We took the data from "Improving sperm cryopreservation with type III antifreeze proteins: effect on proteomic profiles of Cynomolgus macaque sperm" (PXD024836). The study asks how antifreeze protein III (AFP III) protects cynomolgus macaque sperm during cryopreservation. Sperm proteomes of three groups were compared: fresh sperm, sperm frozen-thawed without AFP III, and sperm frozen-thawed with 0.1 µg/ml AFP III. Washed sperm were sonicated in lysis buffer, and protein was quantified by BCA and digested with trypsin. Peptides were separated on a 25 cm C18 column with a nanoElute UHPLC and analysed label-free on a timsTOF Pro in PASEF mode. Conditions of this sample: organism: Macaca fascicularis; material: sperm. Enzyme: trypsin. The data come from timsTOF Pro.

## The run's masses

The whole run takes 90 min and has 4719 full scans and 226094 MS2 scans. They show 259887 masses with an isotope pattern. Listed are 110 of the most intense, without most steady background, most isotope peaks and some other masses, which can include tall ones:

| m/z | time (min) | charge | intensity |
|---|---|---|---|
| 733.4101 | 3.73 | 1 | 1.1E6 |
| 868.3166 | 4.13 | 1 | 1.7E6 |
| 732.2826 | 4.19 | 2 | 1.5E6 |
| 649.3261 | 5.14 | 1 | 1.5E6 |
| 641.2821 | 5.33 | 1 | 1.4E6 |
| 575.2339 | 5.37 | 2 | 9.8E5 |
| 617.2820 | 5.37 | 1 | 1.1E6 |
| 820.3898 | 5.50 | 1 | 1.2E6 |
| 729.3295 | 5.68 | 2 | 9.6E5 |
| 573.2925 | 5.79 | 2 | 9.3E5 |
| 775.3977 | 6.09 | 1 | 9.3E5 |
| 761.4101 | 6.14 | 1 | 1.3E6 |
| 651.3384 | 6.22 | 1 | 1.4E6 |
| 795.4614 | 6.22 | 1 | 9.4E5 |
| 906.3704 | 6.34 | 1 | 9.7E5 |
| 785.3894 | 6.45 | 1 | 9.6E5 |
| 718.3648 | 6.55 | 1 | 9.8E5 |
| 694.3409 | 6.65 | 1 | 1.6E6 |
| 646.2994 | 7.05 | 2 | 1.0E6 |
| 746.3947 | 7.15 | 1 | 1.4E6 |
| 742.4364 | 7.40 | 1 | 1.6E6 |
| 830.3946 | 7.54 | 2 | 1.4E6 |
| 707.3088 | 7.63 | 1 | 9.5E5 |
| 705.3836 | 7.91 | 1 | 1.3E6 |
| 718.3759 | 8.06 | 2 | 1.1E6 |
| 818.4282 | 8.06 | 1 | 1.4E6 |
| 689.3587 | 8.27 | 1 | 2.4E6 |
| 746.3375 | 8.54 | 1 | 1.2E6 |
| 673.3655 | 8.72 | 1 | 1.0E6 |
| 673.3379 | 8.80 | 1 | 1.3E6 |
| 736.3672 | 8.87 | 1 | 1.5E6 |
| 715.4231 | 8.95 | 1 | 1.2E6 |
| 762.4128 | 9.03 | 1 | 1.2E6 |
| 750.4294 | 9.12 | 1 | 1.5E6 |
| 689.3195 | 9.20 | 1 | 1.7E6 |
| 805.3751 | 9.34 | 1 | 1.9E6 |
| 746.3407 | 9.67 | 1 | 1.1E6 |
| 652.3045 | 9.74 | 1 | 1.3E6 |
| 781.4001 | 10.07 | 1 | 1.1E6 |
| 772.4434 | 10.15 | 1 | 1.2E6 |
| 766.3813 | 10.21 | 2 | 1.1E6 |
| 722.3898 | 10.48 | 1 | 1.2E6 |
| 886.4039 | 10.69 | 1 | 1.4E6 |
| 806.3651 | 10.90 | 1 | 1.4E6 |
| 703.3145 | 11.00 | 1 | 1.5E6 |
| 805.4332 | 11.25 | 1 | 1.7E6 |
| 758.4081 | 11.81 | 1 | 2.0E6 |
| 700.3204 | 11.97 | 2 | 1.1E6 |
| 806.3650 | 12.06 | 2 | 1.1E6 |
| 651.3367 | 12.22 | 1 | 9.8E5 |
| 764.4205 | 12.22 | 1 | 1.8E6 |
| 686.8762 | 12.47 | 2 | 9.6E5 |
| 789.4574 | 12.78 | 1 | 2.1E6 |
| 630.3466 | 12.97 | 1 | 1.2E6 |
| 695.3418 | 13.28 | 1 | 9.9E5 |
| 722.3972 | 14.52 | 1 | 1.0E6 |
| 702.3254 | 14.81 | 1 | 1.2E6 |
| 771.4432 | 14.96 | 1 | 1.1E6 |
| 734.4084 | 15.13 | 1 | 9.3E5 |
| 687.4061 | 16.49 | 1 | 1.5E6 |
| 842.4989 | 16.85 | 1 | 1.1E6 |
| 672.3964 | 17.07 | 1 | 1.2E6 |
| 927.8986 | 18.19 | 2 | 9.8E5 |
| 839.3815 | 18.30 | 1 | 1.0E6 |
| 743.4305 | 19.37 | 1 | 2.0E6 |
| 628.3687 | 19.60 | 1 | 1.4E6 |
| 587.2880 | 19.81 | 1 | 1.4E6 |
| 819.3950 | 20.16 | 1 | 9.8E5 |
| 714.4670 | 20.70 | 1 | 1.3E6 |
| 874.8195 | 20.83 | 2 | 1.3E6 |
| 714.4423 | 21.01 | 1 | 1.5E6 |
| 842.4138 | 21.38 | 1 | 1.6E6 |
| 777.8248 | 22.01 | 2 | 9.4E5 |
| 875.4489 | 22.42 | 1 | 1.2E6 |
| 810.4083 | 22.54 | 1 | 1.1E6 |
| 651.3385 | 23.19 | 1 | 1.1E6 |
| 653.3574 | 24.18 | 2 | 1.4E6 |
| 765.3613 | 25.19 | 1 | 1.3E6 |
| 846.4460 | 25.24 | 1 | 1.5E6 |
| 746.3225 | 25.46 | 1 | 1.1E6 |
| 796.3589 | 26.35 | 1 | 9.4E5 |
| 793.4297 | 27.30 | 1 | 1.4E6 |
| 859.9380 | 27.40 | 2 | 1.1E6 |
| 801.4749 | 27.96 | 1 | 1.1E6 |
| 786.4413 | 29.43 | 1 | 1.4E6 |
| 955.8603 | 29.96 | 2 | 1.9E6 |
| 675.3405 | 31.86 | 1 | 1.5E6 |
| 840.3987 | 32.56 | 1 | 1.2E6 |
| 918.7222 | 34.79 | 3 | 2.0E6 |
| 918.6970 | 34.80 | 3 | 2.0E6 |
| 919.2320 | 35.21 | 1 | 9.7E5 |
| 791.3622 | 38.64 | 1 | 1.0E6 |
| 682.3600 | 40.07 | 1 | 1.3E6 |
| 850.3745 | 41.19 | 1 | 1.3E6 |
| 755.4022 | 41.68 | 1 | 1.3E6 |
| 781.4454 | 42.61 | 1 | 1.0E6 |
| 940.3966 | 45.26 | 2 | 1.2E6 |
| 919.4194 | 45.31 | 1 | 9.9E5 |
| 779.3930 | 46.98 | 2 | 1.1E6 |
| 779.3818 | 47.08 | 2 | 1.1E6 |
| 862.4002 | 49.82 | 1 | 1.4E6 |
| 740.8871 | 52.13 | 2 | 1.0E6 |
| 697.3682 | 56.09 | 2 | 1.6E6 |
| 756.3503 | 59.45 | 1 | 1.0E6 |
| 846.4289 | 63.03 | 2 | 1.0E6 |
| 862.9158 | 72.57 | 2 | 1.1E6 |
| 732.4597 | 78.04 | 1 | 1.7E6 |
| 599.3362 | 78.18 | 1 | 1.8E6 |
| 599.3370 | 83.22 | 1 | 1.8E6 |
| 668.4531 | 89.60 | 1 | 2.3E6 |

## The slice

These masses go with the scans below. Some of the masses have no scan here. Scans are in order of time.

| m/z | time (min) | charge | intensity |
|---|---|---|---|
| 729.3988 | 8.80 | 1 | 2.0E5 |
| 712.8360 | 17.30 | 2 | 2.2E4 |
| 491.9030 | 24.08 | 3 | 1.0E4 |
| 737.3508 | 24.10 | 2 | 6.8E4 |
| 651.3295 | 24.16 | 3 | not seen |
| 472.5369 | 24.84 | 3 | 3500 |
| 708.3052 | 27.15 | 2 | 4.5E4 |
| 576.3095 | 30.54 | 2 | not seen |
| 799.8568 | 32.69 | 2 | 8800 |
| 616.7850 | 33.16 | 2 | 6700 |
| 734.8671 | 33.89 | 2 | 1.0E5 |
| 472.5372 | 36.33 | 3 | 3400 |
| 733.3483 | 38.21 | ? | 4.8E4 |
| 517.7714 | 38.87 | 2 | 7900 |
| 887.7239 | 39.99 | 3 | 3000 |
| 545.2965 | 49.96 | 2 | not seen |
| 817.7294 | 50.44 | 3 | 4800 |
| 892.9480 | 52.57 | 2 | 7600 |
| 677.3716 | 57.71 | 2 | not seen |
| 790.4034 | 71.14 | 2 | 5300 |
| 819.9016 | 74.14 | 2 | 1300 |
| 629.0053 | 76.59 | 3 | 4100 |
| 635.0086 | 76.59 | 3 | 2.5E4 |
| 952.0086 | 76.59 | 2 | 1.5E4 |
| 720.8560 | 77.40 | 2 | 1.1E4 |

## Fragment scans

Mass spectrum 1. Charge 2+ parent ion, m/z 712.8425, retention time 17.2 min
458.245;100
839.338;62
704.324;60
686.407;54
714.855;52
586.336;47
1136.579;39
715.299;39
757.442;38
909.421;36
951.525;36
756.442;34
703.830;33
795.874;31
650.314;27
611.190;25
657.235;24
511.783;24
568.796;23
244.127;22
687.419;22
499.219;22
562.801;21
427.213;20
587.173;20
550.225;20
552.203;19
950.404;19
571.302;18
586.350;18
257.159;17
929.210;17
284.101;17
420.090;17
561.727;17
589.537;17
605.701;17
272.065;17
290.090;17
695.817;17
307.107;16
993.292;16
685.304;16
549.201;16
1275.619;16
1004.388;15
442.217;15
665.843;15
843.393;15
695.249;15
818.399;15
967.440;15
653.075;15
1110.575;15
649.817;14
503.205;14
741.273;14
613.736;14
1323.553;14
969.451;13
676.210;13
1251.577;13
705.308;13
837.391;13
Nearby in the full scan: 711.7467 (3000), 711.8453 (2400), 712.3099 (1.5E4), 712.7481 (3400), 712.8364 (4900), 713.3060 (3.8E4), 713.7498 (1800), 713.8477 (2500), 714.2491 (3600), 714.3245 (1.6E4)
Labelled peaks: none
Candidate: no confident match

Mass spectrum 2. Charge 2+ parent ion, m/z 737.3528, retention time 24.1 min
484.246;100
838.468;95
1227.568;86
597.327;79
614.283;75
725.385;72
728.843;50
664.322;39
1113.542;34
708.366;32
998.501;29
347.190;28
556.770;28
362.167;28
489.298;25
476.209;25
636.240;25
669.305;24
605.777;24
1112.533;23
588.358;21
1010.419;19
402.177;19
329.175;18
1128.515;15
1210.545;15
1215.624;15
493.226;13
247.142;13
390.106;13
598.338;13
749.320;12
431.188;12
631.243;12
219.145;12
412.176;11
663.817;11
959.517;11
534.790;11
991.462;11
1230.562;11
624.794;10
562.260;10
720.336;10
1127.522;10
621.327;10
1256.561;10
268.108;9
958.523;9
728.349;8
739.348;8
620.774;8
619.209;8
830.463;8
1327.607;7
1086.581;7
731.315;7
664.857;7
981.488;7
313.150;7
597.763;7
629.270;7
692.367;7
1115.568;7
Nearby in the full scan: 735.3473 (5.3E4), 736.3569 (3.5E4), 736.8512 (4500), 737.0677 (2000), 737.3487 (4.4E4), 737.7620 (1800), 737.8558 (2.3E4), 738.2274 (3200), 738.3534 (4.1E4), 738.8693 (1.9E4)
Labelled peaks: y3 (347.190), y4 (484.246), y5 (597.327), y6 (725.385), y7 (838.468), y8 (998.501), y9 (1112.533), y9(2+) (556.770), y10 (1227.568), y10(2+) (614.283), y11(2+) (663.817), b2 (247.142), b3 (362.167), b4 (476.209), b5 (636.240), b6 (749.320), b9 (1127.522), b10 (1256.561), b11 (1327.607), y3-H2O (329.175), y6-NH3 (708.366), y10-NH3 (1210.545), y10-NH3(2+) (605.777), b5-NH3 (619.209), b6-H2O (731.315), a2 (219.145), precursor-H2O(2+) (728.349), precursor-NH3(2+) (728.843), DNC(cam) internal (390.106), C(cam)LQ internal (402.177)
Candidate: FVDNC(cam)LQLHEAK (confidence 99%)

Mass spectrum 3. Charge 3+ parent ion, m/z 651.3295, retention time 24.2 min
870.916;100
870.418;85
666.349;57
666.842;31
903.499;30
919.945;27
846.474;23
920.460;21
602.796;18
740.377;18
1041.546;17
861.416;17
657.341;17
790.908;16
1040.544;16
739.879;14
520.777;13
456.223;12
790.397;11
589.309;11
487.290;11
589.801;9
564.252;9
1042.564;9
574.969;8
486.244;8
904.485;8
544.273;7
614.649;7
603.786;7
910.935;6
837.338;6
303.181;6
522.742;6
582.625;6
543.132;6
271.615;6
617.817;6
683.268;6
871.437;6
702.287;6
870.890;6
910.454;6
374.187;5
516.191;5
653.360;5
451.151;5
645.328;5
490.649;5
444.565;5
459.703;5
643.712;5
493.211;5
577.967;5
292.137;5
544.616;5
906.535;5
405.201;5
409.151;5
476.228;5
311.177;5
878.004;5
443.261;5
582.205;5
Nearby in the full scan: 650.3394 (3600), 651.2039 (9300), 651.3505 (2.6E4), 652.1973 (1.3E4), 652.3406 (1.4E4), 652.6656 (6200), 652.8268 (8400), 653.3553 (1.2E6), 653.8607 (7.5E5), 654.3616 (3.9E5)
Labelled peaks: y2 (303.181), y4 (487.290), y7 (846.474), y8 (903.499), y9 (1040.544), y9(2+) (520.777), y10(2+) (589.309), y11(2+) (617.817), y12(2+) (666.349), y13(2+) (739.879), y14(2+) (790.397), y15(2+) (870.418), y16(2+) (919.945), y15-H2O(2+) (861.416), y16-H2O(2+) (910.935), b4-H2O (456.223), precursor-H2O(3+) (645.328), PGH internal (292.137), C(cam)TF internal (409.151), y13(2+) M+1 (740.377), y15(2+) M+1 (870.916), y9 M+1 (1041.546)
Candidate: IVC(cam)TFPGHHGPVYALQR (confidence 99%)

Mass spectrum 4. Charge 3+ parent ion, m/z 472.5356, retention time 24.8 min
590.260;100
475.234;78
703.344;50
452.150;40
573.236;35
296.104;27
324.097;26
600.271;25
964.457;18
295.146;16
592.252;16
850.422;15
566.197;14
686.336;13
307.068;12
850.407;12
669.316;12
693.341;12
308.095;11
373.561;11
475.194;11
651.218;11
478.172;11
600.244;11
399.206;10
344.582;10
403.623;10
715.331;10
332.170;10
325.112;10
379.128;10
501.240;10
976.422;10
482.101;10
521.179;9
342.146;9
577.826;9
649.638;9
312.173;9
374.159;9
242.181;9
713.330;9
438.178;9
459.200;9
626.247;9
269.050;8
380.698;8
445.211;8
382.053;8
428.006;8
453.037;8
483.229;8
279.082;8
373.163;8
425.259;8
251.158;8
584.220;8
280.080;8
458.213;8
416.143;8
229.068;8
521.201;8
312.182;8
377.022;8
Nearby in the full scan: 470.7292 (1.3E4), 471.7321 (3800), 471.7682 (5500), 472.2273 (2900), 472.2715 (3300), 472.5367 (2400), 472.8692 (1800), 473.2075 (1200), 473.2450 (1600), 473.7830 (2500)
Labelled peaks: y2 (312.182), y3 (475.234), y4 (590.260), y5 (703.344), y6 (850.422), y7 (964.457), b2 (324.097), b3 (452.150), b4 (566.197), y2-NH3 (295.146), y3-NH3 (458.213), y4-NH3 (573.236), a2 (296.104)
Candidate: C(cam)YQNFLDYHR (confidence 99%)

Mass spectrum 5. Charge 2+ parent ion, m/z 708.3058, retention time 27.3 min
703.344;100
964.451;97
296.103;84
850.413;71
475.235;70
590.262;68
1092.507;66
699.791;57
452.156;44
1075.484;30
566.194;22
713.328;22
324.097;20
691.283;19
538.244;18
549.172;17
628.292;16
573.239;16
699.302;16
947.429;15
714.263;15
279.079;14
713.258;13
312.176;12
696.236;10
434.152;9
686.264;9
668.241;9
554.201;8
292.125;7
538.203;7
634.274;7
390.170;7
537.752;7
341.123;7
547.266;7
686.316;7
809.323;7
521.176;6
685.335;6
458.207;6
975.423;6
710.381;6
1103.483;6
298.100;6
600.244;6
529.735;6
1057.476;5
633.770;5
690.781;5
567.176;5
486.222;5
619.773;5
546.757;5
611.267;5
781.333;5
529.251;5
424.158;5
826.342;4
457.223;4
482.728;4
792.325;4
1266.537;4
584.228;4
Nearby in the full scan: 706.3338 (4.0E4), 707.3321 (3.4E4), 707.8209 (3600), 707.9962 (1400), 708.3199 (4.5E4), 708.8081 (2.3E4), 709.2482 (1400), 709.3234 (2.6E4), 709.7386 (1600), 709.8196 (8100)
The same neutral mass as scan 4, at another charge, but 3 min later. Shared peaks include that scan's b3, b4, y2, y3, y4, y5, y6 and y7.
Labelled peaks: y2 (312.176), y3 (475.235), y4 (590.262), y5 (703.344), y6 (850.413), y7 (964.451), y7(2+) (482.728), y8 (1092.507), y8(2+) (546.757), y9(2+) (628.292), b2 (324.097), b3 (452.156), b4 (566.194), b5 (713.258), b6 (826.342), y3-H2O (457.223), y3-NH3 (458.207), y4-NH3 (573.239), y5-H2O (685.335), y5-NH3 (686.316), y7-NH3 (947.429), y8-NH3 (1075.484), y8-H2O(2+) (537.752), y8-NH3(2+) (538.244), y9-NH3(2+) (619.773), b4-NH3 (549.172), b5-NH3 (696.236), b6-NH3 (809.323), a2 (296.103), a3 (424.158), a4 (538.203), precursor-H2O(2+) (699.302), precursor-NH3(2+) (699.791), YQ internal (292.125), QNF internal (390.170)
Candidate: C(cam)YQNFLDYHR (confidence 99%)

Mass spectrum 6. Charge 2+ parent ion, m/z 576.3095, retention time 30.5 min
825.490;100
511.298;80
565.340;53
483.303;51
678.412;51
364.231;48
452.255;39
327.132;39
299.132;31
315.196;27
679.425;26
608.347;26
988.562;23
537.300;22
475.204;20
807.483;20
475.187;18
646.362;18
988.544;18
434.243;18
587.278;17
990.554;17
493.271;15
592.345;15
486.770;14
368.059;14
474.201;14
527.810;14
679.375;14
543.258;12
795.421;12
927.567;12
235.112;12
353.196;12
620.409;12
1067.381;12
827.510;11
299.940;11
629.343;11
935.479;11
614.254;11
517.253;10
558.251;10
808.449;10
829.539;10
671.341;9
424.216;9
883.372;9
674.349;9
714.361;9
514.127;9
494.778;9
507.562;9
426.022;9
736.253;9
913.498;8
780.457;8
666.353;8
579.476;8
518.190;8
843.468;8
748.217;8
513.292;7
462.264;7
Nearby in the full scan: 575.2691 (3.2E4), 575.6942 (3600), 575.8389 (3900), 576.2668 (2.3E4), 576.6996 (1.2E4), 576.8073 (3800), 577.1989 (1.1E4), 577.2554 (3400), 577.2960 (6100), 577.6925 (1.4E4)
Labelled peaks: y3 (315.196), y4 (452.255), y5 (565.340), y6 (678.412), y7 (825.490), y8 (988.562), y8(2+) (494.778), b2 (327.132), b3 (474.201), b4 (587.278), y7-NH3 (808.449), a2 (299.132), LLH internal (364.231), YFL internal (424.216), FLLH internal (511.298), YFLL internal (537.300)
Candidate: YYFLLHPAK (confidence 99%)

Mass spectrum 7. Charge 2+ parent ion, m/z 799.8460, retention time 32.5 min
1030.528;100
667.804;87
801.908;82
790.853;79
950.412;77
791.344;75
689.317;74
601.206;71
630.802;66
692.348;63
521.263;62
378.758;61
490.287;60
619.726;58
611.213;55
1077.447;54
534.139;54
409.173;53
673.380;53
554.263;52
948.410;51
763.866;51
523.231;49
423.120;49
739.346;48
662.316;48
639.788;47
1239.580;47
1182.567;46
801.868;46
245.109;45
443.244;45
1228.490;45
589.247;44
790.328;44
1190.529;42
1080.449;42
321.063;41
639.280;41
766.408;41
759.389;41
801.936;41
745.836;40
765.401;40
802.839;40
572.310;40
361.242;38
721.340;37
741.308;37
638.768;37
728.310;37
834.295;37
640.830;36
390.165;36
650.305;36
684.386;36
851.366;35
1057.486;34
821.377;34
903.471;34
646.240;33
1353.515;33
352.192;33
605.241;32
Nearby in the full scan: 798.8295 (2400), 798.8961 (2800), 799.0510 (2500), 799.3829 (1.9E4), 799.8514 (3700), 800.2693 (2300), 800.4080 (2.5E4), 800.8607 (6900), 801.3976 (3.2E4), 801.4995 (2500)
Labelled peaks: y3 (361.242), y4 (490.287), y6 (765.401), y8 (1030.528), b2 (321.063), b6 (834.295), b9(2+) (619.726), b9-NH3(2+) (611.213), precursor-H2O(2+) (790.853), precursor-NH3(2+) (791.344)
Candidate: C(cam)C(cam)TFQHFQELTK (confidence 35%); or something unlisted (confidence 65%)

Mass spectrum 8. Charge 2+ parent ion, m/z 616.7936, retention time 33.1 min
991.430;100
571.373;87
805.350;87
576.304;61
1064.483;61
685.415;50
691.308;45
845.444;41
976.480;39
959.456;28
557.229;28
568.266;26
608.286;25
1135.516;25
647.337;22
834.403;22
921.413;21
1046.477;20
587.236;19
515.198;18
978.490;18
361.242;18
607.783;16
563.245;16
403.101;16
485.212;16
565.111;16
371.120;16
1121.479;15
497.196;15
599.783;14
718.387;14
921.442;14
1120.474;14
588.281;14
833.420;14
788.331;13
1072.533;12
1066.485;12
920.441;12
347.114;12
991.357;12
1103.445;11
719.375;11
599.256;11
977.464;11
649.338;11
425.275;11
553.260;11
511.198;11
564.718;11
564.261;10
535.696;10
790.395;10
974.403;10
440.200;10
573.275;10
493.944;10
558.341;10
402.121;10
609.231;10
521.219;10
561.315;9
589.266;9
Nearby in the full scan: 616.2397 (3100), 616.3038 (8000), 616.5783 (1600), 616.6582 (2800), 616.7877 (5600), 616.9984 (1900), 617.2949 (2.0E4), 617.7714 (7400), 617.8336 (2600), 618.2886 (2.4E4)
Labelled peaks: y5 (576.304), y6 (647.337), y7 (718.387), y8 (833.420), y9 (920.441), y10 (977.464), y11 (1064.483), y12 (1135.516), y12(2+) (568.266), b6 (515.198), y10-H2O (959.456), y11-H2O (1046.477), b6-H2O (497.196), precursor-H2O(2+) (607.783), precursor-NH3(2+) (608.286), SGSD internal (347.114)
Candidate: PASGSDAASVQSR (confidence 99%)

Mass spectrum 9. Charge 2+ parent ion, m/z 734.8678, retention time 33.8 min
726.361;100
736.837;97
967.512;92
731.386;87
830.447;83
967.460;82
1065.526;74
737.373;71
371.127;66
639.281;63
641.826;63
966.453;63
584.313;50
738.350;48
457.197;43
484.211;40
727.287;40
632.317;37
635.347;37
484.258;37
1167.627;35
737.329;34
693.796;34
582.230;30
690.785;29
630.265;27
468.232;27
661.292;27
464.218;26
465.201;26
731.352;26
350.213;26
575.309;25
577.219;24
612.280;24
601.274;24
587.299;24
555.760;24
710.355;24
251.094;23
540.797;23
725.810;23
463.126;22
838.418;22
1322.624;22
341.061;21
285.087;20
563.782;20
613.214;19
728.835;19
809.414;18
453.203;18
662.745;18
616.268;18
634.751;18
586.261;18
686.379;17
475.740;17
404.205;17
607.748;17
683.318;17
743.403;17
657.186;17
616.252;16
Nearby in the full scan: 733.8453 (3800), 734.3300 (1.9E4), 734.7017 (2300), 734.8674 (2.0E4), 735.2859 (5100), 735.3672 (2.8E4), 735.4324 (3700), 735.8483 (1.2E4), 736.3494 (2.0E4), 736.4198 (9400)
Labelled peaks: y3 (404.205), y5 (632.317), y6 (731.386), y7 (830.447), y8 (967.512), y8(2+) (484.258), y9(2+) (540.797), y10 (1167.627), y10(2+) (584.313), y11(2+) (641.826), b5 (639.281), b6 (738.350), b8 (966.453), b9 (1065.526), b11 (1322.624), y8-NH3(2+) (475.740), y10-H2O(2+) (575.309), b3-H2O (371.127), b4-H2O (484.211), a6 (710.355), precursor-NH3(2+) (726.361), IHV internal (350.213), DSIH internal (453.203)
Candidate: WDSIHVVEVQEK (confidence 99%)

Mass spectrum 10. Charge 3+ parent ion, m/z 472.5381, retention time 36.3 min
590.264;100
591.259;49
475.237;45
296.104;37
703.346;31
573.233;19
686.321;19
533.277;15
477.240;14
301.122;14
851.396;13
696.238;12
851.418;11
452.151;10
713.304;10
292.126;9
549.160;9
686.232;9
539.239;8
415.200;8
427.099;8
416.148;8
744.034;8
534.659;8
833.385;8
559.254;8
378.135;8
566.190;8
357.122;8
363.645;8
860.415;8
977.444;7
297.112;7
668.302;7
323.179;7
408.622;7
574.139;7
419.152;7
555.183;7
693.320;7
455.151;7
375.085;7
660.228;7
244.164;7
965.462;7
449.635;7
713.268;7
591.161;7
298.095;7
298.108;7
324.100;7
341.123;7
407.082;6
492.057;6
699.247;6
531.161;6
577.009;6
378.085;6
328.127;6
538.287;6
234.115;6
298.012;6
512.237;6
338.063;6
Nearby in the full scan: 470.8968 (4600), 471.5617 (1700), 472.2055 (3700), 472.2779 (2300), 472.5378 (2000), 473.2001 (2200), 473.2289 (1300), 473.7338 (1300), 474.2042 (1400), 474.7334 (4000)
The same neutral mass as scan 5, in a different charge state, but 9 min later. Recurring here: scan 5's b2, b3, b4, b5, y3, y4 and y5.
Labelled peaks: y3 (475.237), y4 (590.264), y5 (703.346), b2 (324.100), b3 (452.151), b4 (566.190), b5 (713.268), y4-NH3 (573.233), y5-NH3 (686.321), y6-NH3 (833.385), b5-NH3 (696.238), a2 (296.104)
Candidate: C(cam)YQNFLDYHR (confidence 99%)

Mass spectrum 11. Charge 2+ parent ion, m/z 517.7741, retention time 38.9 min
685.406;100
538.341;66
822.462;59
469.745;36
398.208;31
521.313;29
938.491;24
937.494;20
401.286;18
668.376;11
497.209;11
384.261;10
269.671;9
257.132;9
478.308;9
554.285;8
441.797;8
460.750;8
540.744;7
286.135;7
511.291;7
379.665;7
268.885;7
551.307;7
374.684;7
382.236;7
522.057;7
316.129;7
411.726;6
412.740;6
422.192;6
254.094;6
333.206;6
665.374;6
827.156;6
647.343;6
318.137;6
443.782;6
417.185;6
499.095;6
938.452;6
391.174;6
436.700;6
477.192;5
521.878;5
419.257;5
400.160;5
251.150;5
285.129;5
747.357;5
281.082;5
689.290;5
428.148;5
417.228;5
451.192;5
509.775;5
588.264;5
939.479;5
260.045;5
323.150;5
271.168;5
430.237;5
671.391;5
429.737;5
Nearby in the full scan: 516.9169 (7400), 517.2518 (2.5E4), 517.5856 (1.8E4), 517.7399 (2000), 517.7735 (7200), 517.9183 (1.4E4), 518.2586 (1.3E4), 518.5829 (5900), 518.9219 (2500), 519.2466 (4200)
Labelled peaks: y3 (401.286), y4 (538.341), y4(2+) (269.671), y5 (685.406), y6 (822.462), y7 (937.494), b4 (497.209), b6 (747.357), y3-NH3 (384.261), y4-NH3 (521.313), y5-NH3 (668.376), HL internal (251.150), DHF internal (400.160), HFH internal (422.192)
Candidate: PDHFHLLR (confidence 99%)

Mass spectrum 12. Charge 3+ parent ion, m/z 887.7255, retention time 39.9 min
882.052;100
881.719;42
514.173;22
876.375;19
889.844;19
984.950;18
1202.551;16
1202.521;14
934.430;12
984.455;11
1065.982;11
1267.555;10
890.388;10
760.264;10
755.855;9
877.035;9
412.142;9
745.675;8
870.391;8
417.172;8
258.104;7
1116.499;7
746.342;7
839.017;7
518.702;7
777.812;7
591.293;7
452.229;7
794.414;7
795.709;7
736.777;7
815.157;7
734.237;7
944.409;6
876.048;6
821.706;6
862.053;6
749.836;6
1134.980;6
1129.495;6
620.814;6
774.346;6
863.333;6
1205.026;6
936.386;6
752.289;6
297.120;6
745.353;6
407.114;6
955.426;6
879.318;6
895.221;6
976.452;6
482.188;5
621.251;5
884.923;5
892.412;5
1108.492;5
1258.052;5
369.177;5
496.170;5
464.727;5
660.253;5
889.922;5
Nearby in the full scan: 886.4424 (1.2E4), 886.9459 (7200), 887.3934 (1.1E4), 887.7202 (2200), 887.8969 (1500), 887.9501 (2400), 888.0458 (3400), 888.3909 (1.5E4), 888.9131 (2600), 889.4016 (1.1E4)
Labelled peaks: y10(2+) (620.814), y16(2+) (984.455), y17(2+) (1065.982), y18(2+) (1116.499), y20(2+) (1202.551), b2 (258.104), b16(2+) (936.386), b21(2+) (1258.052), y12-NH3(2+) (746.342), b3-H2O (297.120), b4-H2O (412.142), b5-NH3 (514.173), b19-NH3(2+) (1134.980), precursor-H2O(3+) (881.719), precursor-NH3(3+) (882.052), y16(2+) M+1 (984.950)
Candidate: QEGDTYTC(cam)VVMHEALHNHYTQK (confidence 50%); or something unlisted (confidence 50%)

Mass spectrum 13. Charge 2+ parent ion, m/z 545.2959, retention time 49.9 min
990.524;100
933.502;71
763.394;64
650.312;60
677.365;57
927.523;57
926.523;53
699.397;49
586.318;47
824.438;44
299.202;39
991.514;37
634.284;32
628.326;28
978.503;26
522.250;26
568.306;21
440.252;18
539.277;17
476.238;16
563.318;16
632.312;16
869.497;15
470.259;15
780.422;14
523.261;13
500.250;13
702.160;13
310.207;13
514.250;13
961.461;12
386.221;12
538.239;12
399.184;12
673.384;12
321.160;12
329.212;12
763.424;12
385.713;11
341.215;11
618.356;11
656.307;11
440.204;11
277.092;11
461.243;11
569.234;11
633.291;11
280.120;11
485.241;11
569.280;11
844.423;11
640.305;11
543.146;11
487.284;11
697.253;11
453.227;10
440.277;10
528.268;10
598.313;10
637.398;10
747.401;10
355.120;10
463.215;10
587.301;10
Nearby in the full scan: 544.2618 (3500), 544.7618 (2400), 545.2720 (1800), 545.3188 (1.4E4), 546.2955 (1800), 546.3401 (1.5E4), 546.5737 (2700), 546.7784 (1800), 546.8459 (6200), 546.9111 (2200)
Labelled peaks: y4 (522.250), y5 (650.312), y6 (763.394), y8 (933.502), y9 (990.524), b5 (440.277), y5-CH4SO (586.318), y5-H2O (632.312), y5-NH3 (633.291), y6-CH4SO (699.397), y8-CH4SO (869.497), y9-CH4SO (926.523), GGLL internal (341.215), LQEV internal (470.259), y9-CH4SO M+1 (927.523)
Candidate: VGGLLQEVM(ox)K (confidence 99%)

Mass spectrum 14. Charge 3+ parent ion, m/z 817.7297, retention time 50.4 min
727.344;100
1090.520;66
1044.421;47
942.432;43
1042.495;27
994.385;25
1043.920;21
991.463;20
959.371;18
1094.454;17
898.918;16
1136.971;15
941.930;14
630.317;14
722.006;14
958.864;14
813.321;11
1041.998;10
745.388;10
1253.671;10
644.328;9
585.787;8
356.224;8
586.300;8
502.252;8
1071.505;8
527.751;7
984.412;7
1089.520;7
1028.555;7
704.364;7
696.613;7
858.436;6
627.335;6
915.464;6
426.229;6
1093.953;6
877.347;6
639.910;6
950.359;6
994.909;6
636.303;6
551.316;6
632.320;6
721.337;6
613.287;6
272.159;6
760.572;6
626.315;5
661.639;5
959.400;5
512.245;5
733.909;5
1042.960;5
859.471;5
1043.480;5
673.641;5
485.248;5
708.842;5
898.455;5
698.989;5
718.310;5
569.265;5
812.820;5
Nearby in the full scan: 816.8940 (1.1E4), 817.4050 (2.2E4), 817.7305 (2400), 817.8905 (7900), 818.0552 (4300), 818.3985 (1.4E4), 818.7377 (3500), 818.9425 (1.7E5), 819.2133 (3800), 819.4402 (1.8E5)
Labelled peaks: y3 (485.248), y4 (632.320), y5 (745.388), y16(2+) (941.930), y17(2+) (991.463), y18(2+) (1041.998), y19(2+) (1090.520), y19(3+) (727.344), b3 (272.159), b6-H2O (551.316)
Candidate: TGIPTVSSTSHSHGEDLLFFYR (confidence 90%)

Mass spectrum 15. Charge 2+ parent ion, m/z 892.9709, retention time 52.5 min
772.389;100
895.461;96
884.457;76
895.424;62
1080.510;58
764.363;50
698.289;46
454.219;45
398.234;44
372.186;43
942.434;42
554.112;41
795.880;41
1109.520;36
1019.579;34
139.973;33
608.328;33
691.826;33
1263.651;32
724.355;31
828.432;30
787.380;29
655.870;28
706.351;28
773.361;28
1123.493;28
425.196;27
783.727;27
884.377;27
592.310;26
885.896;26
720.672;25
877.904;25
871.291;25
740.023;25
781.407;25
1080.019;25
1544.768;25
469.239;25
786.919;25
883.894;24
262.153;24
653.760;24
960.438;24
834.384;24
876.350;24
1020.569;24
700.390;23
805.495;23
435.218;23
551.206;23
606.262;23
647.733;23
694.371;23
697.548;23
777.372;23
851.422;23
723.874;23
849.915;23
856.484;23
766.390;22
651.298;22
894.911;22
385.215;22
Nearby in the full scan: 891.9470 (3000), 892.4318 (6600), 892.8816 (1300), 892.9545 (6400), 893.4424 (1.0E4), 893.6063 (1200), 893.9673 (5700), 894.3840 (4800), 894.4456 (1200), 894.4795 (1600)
Labelled peaks: y11(2+) (723.874), y12(2+) (772.389), b7 (856.484), y3-NH3 (372.186), precursor-NH3(2+) (884.457)
Candidate: KLPIEQFYYLTQNK (confidence 60%); or something unlisted (confidence 40%)

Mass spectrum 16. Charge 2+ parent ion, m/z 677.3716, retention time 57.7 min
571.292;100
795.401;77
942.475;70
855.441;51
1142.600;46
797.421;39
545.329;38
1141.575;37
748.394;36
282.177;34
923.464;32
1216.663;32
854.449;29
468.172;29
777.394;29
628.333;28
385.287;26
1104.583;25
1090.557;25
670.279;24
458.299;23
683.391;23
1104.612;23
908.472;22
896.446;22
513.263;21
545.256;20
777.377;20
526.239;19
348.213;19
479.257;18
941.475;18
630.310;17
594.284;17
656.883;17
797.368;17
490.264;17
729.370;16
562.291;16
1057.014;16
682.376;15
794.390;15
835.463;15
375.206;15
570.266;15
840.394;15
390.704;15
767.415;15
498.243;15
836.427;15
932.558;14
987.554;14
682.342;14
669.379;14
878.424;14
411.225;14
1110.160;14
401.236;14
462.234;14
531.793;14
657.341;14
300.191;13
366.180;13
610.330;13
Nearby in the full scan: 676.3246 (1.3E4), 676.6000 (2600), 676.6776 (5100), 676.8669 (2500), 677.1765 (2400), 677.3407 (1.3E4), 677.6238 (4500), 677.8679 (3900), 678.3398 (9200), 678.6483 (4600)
Labelled peaks: y4 (458.299), y5 (545.329), y7 (797.421), y8 (854.449), y9 (941.475), y11 (1141.575), y11(2+) (571.292), b3 (300.191), b9 (896.446), y7-NH3(2+) (390.704), y8-H2O (836.427), y9-H2O (923.464), y9-H2O(2+) (462.234), y11-H2O(2+) (562.291), b3-H2O (282.177), b9-H2O (878.424), b11-H2O (1104.612), ISLS internal (401.236)
Candidate: VISLSGDHSIIGR (confidence 99%)

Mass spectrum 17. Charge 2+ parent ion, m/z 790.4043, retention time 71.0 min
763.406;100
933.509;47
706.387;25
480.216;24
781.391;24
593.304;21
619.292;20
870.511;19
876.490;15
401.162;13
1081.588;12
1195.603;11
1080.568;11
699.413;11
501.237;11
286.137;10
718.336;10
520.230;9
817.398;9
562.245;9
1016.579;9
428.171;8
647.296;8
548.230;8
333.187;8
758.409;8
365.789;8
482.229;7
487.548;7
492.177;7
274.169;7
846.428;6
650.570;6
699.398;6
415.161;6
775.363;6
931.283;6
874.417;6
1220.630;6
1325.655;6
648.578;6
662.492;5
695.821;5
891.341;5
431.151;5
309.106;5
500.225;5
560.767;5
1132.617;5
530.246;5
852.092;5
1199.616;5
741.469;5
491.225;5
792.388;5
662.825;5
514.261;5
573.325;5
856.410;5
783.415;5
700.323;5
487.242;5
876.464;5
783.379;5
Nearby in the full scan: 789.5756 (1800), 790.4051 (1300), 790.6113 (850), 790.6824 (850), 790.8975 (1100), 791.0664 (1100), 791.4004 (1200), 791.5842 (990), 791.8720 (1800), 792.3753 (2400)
Labelled peaks: y3 (333.187), y4 (480.216), y5 (593.304), y6 (706.387), y7 (763.406), y8 (876.490), y9 (933.509), y10 (1080.568), y11 (1195.603), y12(2+) (662.825), b5 (500.225), b6 (647.296), b8 (817.398), b9 (874.417), y10-CH4SO (1016.579), b9-H2O (856.410), a9 (846.428), precursor-CH4SO(2+) (758.409), precursor-H2O(2+) (781.391), GVE internal (286.137), GVED internal (401.162)
Candidate: VGVEDFGLGLLM(ox)ASR (confidence 99%)

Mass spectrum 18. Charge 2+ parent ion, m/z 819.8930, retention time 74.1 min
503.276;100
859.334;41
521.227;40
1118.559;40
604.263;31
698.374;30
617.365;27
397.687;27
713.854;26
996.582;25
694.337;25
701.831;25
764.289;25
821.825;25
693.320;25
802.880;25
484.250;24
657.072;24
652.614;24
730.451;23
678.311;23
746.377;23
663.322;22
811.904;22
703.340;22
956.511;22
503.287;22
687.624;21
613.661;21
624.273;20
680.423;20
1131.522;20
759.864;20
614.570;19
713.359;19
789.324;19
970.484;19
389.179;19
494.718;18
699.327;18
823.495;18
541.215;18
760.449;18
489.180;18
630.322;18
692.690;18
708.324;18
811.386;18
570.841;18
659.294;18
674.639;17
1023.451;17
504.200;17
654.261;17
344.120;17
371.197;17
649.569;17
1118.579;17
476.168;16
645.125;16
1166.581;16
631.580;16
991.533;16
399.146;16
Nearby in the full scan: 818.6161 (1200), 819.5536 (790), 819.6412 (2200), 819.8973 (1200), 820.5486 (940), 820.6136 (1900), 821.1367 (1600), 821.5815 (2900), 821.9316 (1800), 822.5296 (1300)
Labelled peaks: y4 (503.287), y9 (1118.579), y13(2+) (746.377), b9 (1023.451), y12-NH3(2+) (694.337), b7-NH3 (764.289), precursor-NH3(2+) (811.386)
Candidate: FSANTMEEIIENLK (confidence 45%); or something unlisted (confidence 55%)

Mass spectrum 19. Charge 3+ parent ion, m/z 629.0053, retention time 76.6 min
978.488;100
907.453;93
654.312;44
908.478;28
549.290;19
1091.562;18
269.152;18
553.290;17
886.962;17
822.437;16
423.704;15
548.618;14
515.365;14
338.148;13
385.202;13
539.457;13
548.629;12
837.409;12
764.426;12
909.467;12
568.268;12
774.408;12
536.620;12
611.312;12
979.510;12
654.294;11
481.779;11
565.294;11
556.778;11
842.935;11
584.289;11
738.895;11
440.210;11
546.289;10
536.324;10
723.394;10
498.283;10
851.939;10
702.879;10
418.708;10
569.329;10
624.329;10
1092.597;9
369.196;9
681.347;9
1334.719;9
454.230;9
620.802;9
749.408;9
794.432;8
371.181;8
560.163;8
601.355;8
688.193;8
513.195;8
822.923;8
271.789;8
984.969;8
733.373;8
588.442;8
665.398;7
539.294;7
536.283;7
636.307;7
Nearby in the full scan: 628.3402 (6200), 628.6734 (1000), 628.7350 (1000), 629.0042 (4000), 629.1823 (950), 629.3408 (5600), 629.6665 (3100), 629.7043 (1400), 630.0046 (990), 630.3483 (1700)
Labelled peaks: y6 (654.312), y8(2+) (418.708), y9 (907.453), y9(2+) (454.230), y10 (978.488), y11 (1091.562), y11(2+) (546.289), y17(2+) (822.437), b8 (681.347), b9 (794.432), y6-H2O (636.307), AAEL internal (385.202), PAAAE internal (440.210), PAAAEL internal (553.290)
Candidate: LAGPAAAELLAAT(-h2o)VSTGFSR (confidence 40%); or something unlisted (confidence 60%)

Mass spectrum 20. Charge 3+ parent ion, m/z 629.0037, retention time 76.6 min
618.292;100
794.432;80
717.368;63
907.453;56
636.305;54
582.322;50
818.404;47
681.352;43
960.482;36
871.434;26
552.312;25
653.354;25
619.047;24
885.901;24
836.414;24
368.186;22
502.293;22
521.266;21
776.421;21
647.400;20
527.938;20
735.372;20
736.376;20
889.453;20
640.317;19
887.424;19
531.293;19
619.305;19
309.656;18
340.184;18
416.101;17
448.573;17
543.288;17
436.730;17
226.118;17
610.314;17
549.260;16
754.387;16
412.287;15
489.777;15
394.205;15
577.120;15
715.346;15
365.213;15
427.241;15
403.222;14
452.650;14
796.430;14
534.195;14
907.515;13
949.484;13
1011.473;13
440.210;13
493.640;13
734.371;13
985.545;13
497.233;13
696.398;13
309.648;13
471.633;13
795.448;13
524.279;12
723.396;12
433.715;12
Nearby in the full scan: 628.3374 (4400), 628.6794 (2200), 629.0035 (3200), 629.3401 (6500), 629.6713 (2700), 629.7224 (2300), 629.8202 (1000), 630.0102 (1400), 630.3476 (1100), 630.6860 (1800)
Labelled peaks: y6 (636.305), y7 (735.372), y7(2+) (368.186), y8 (836.414), y9 (907.453), b7 (552.312), b8 (681.352), b9 (794.432), b10 (907.515), y6-H2O (618.292), y6-H2O(2+) (309.656), y7-H2O (717.368), y8-H2O (818.404), y9-H2O (889.453), y10-H2O (960.482), b9-H2O (776.421), a8 (653.354), AGP internal (226.118), PAAAE internal (440.210)
Candidate: LAGPAAAELLAATVST(-h2o)GFSR (confidence 15%); or LAGPAAAELLAATVS(-h2o)TGFSR (confidence 10%); or LAGPAAAELLAATVSTGFS(-h2o)R (confidence 10%); or something unlisted (confidence 65%)

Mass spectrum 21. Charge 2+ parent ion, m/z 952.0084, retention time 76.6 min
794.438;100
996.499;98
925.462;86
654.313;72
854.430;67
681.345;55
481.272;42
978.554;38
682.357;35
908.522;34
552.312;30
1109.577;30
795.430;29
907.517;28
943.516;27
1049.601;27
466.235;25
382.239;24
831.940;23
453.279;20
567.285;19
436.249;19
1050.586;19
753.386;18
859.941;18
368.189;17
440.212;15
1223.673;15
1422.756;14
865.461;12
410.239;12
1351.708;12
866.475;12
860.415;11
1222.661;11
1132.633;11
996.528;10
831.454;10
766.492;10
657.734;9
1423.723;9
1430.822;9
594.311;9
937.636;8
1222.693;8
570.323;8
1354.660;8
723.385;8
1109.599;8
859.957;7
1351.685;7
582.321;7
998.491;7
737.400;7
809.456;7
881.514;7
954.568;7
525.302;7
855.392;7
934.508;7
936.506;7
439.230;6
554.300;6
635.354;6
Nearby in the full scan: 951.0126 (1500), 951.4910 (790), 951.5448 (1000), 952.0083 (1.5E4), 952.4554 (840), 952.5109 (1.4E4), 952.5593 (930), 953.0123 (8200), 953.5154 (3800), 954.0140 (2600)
Labelled peaks: y4 (466.235), y5 (567.285), y6 (654.313), y7 (753.386), y8 (854.430), y9 (925.462), y10 (996.499), y11 (1109.599), y12 (1222.693), y13 (1351.708), y14 (1422.756), y17(2+) (831.454), y18(2+) (859.957), b5 (410.239), b6 (481.272), b7 (552.312), b8 (681.345), b9 (794.438), b10 (907.517), b11 (978.554), b12 (1049.601), b13-H2O (1132.633), a6 (453.279), precursor-NH3(2+) (943.516), PAAAE internal (440.212)
Candidate: LAGPAAAELLAATVSTGFSR (confidence 99%)

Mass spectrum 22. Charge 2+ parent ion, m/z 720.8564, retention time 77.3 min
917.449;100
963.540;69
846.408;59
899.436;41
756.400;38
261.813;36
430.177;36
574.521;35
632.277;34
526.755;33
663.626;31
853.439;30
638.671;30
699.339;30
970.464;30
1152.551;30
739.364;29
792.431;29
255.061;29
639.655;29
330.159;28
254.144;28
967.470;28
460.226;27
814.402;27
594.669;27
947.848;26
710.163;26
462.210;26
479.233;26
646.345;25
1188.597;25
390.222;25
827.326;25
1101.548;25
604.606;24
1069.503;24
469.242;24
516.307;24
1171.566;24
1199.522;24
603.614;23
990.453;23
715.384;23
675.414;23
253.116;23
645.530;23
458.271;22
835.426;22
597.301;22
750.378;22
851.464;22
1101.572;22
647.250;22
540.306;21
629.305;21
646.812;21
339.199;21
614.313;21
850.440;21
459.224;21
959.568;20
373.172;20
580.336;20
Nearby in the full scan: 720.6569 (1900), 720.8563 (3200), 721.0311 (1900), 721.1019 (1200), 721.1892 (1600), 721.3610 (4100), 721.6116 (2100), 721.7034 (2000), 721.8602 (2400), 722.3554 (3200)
Labelled peaks: y2 (253.116), b8 (846.408), b9 (917.449), b11 (1101.572), b12 (1188.597), b6-H2O (632.277), b9-H2O (899.436), b10-H2O (970.464)
Candidate: LFGATC(cam)PVAALSSF (confidence 65%); or something unlisted (confidence 35%)

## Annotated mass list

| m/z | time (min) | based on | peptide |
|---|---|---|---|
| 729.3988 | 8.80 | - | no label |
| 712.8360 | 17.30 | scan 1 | no label |
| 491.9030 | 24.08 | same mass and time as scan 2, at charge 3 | FVDNC(cam)LQLHEAK |
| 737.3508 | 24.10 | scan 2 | FVDNC(cam)LQLHEAK |
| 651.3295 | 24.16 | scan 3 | IVC(cam)TFPGHHGPVYALQR |
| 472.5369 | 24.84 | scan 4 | C(cam)YQNFLDYHR |
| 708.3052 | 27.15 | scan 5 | C(cam)YQNFLDYHR |
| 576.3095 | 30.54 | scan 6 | YYFLLHPAK |
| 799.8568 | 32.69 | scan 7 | C(cam)C(cam)TFQHFQELTK (only a guess) |
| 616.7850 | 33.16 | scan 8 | PASGSDAASVQSR |
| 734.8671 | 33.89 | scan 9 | WDSIHVVEVQEK |
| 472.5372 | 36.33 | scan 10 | C(cam)YQNFLDYHR |
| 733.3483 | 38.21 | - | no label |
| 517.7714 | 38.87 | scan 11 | PDHFHLLR |
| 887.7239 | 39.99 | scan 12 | QEGDTYTC(cam)VVMHEALHNHYTQK (uncertain) |
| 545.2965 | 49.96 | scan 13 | VGGLLQEVM(ox)K |
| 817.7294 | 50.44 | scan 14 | TGIPTVSSTSHSHGEDLLFFYR |
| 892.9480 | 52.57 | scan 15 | KLPIEQFYYLTQNK (uncertain) |
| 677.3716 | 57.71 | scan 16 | VISLSGDHSIIGR |
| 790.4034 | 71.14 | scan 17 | VGVEDFGLGLLM(ox)ASR |
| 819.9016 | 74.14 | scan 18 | FSANTMEEIIENLK (only a guess) |
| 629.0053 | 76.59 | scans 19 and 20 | LAGPAAAELLAAT(-h2o)VSTGFSR (only a guess) |
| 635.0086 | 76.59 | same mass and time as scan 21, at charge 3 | LAGPAAAELLAATVSTGFSR |
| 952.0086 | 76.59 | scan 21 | LAGPAAAELLAATVSTGFSR |
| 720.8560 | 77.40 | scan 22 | LFGATC(cam)PVAALSSF (uncertain) |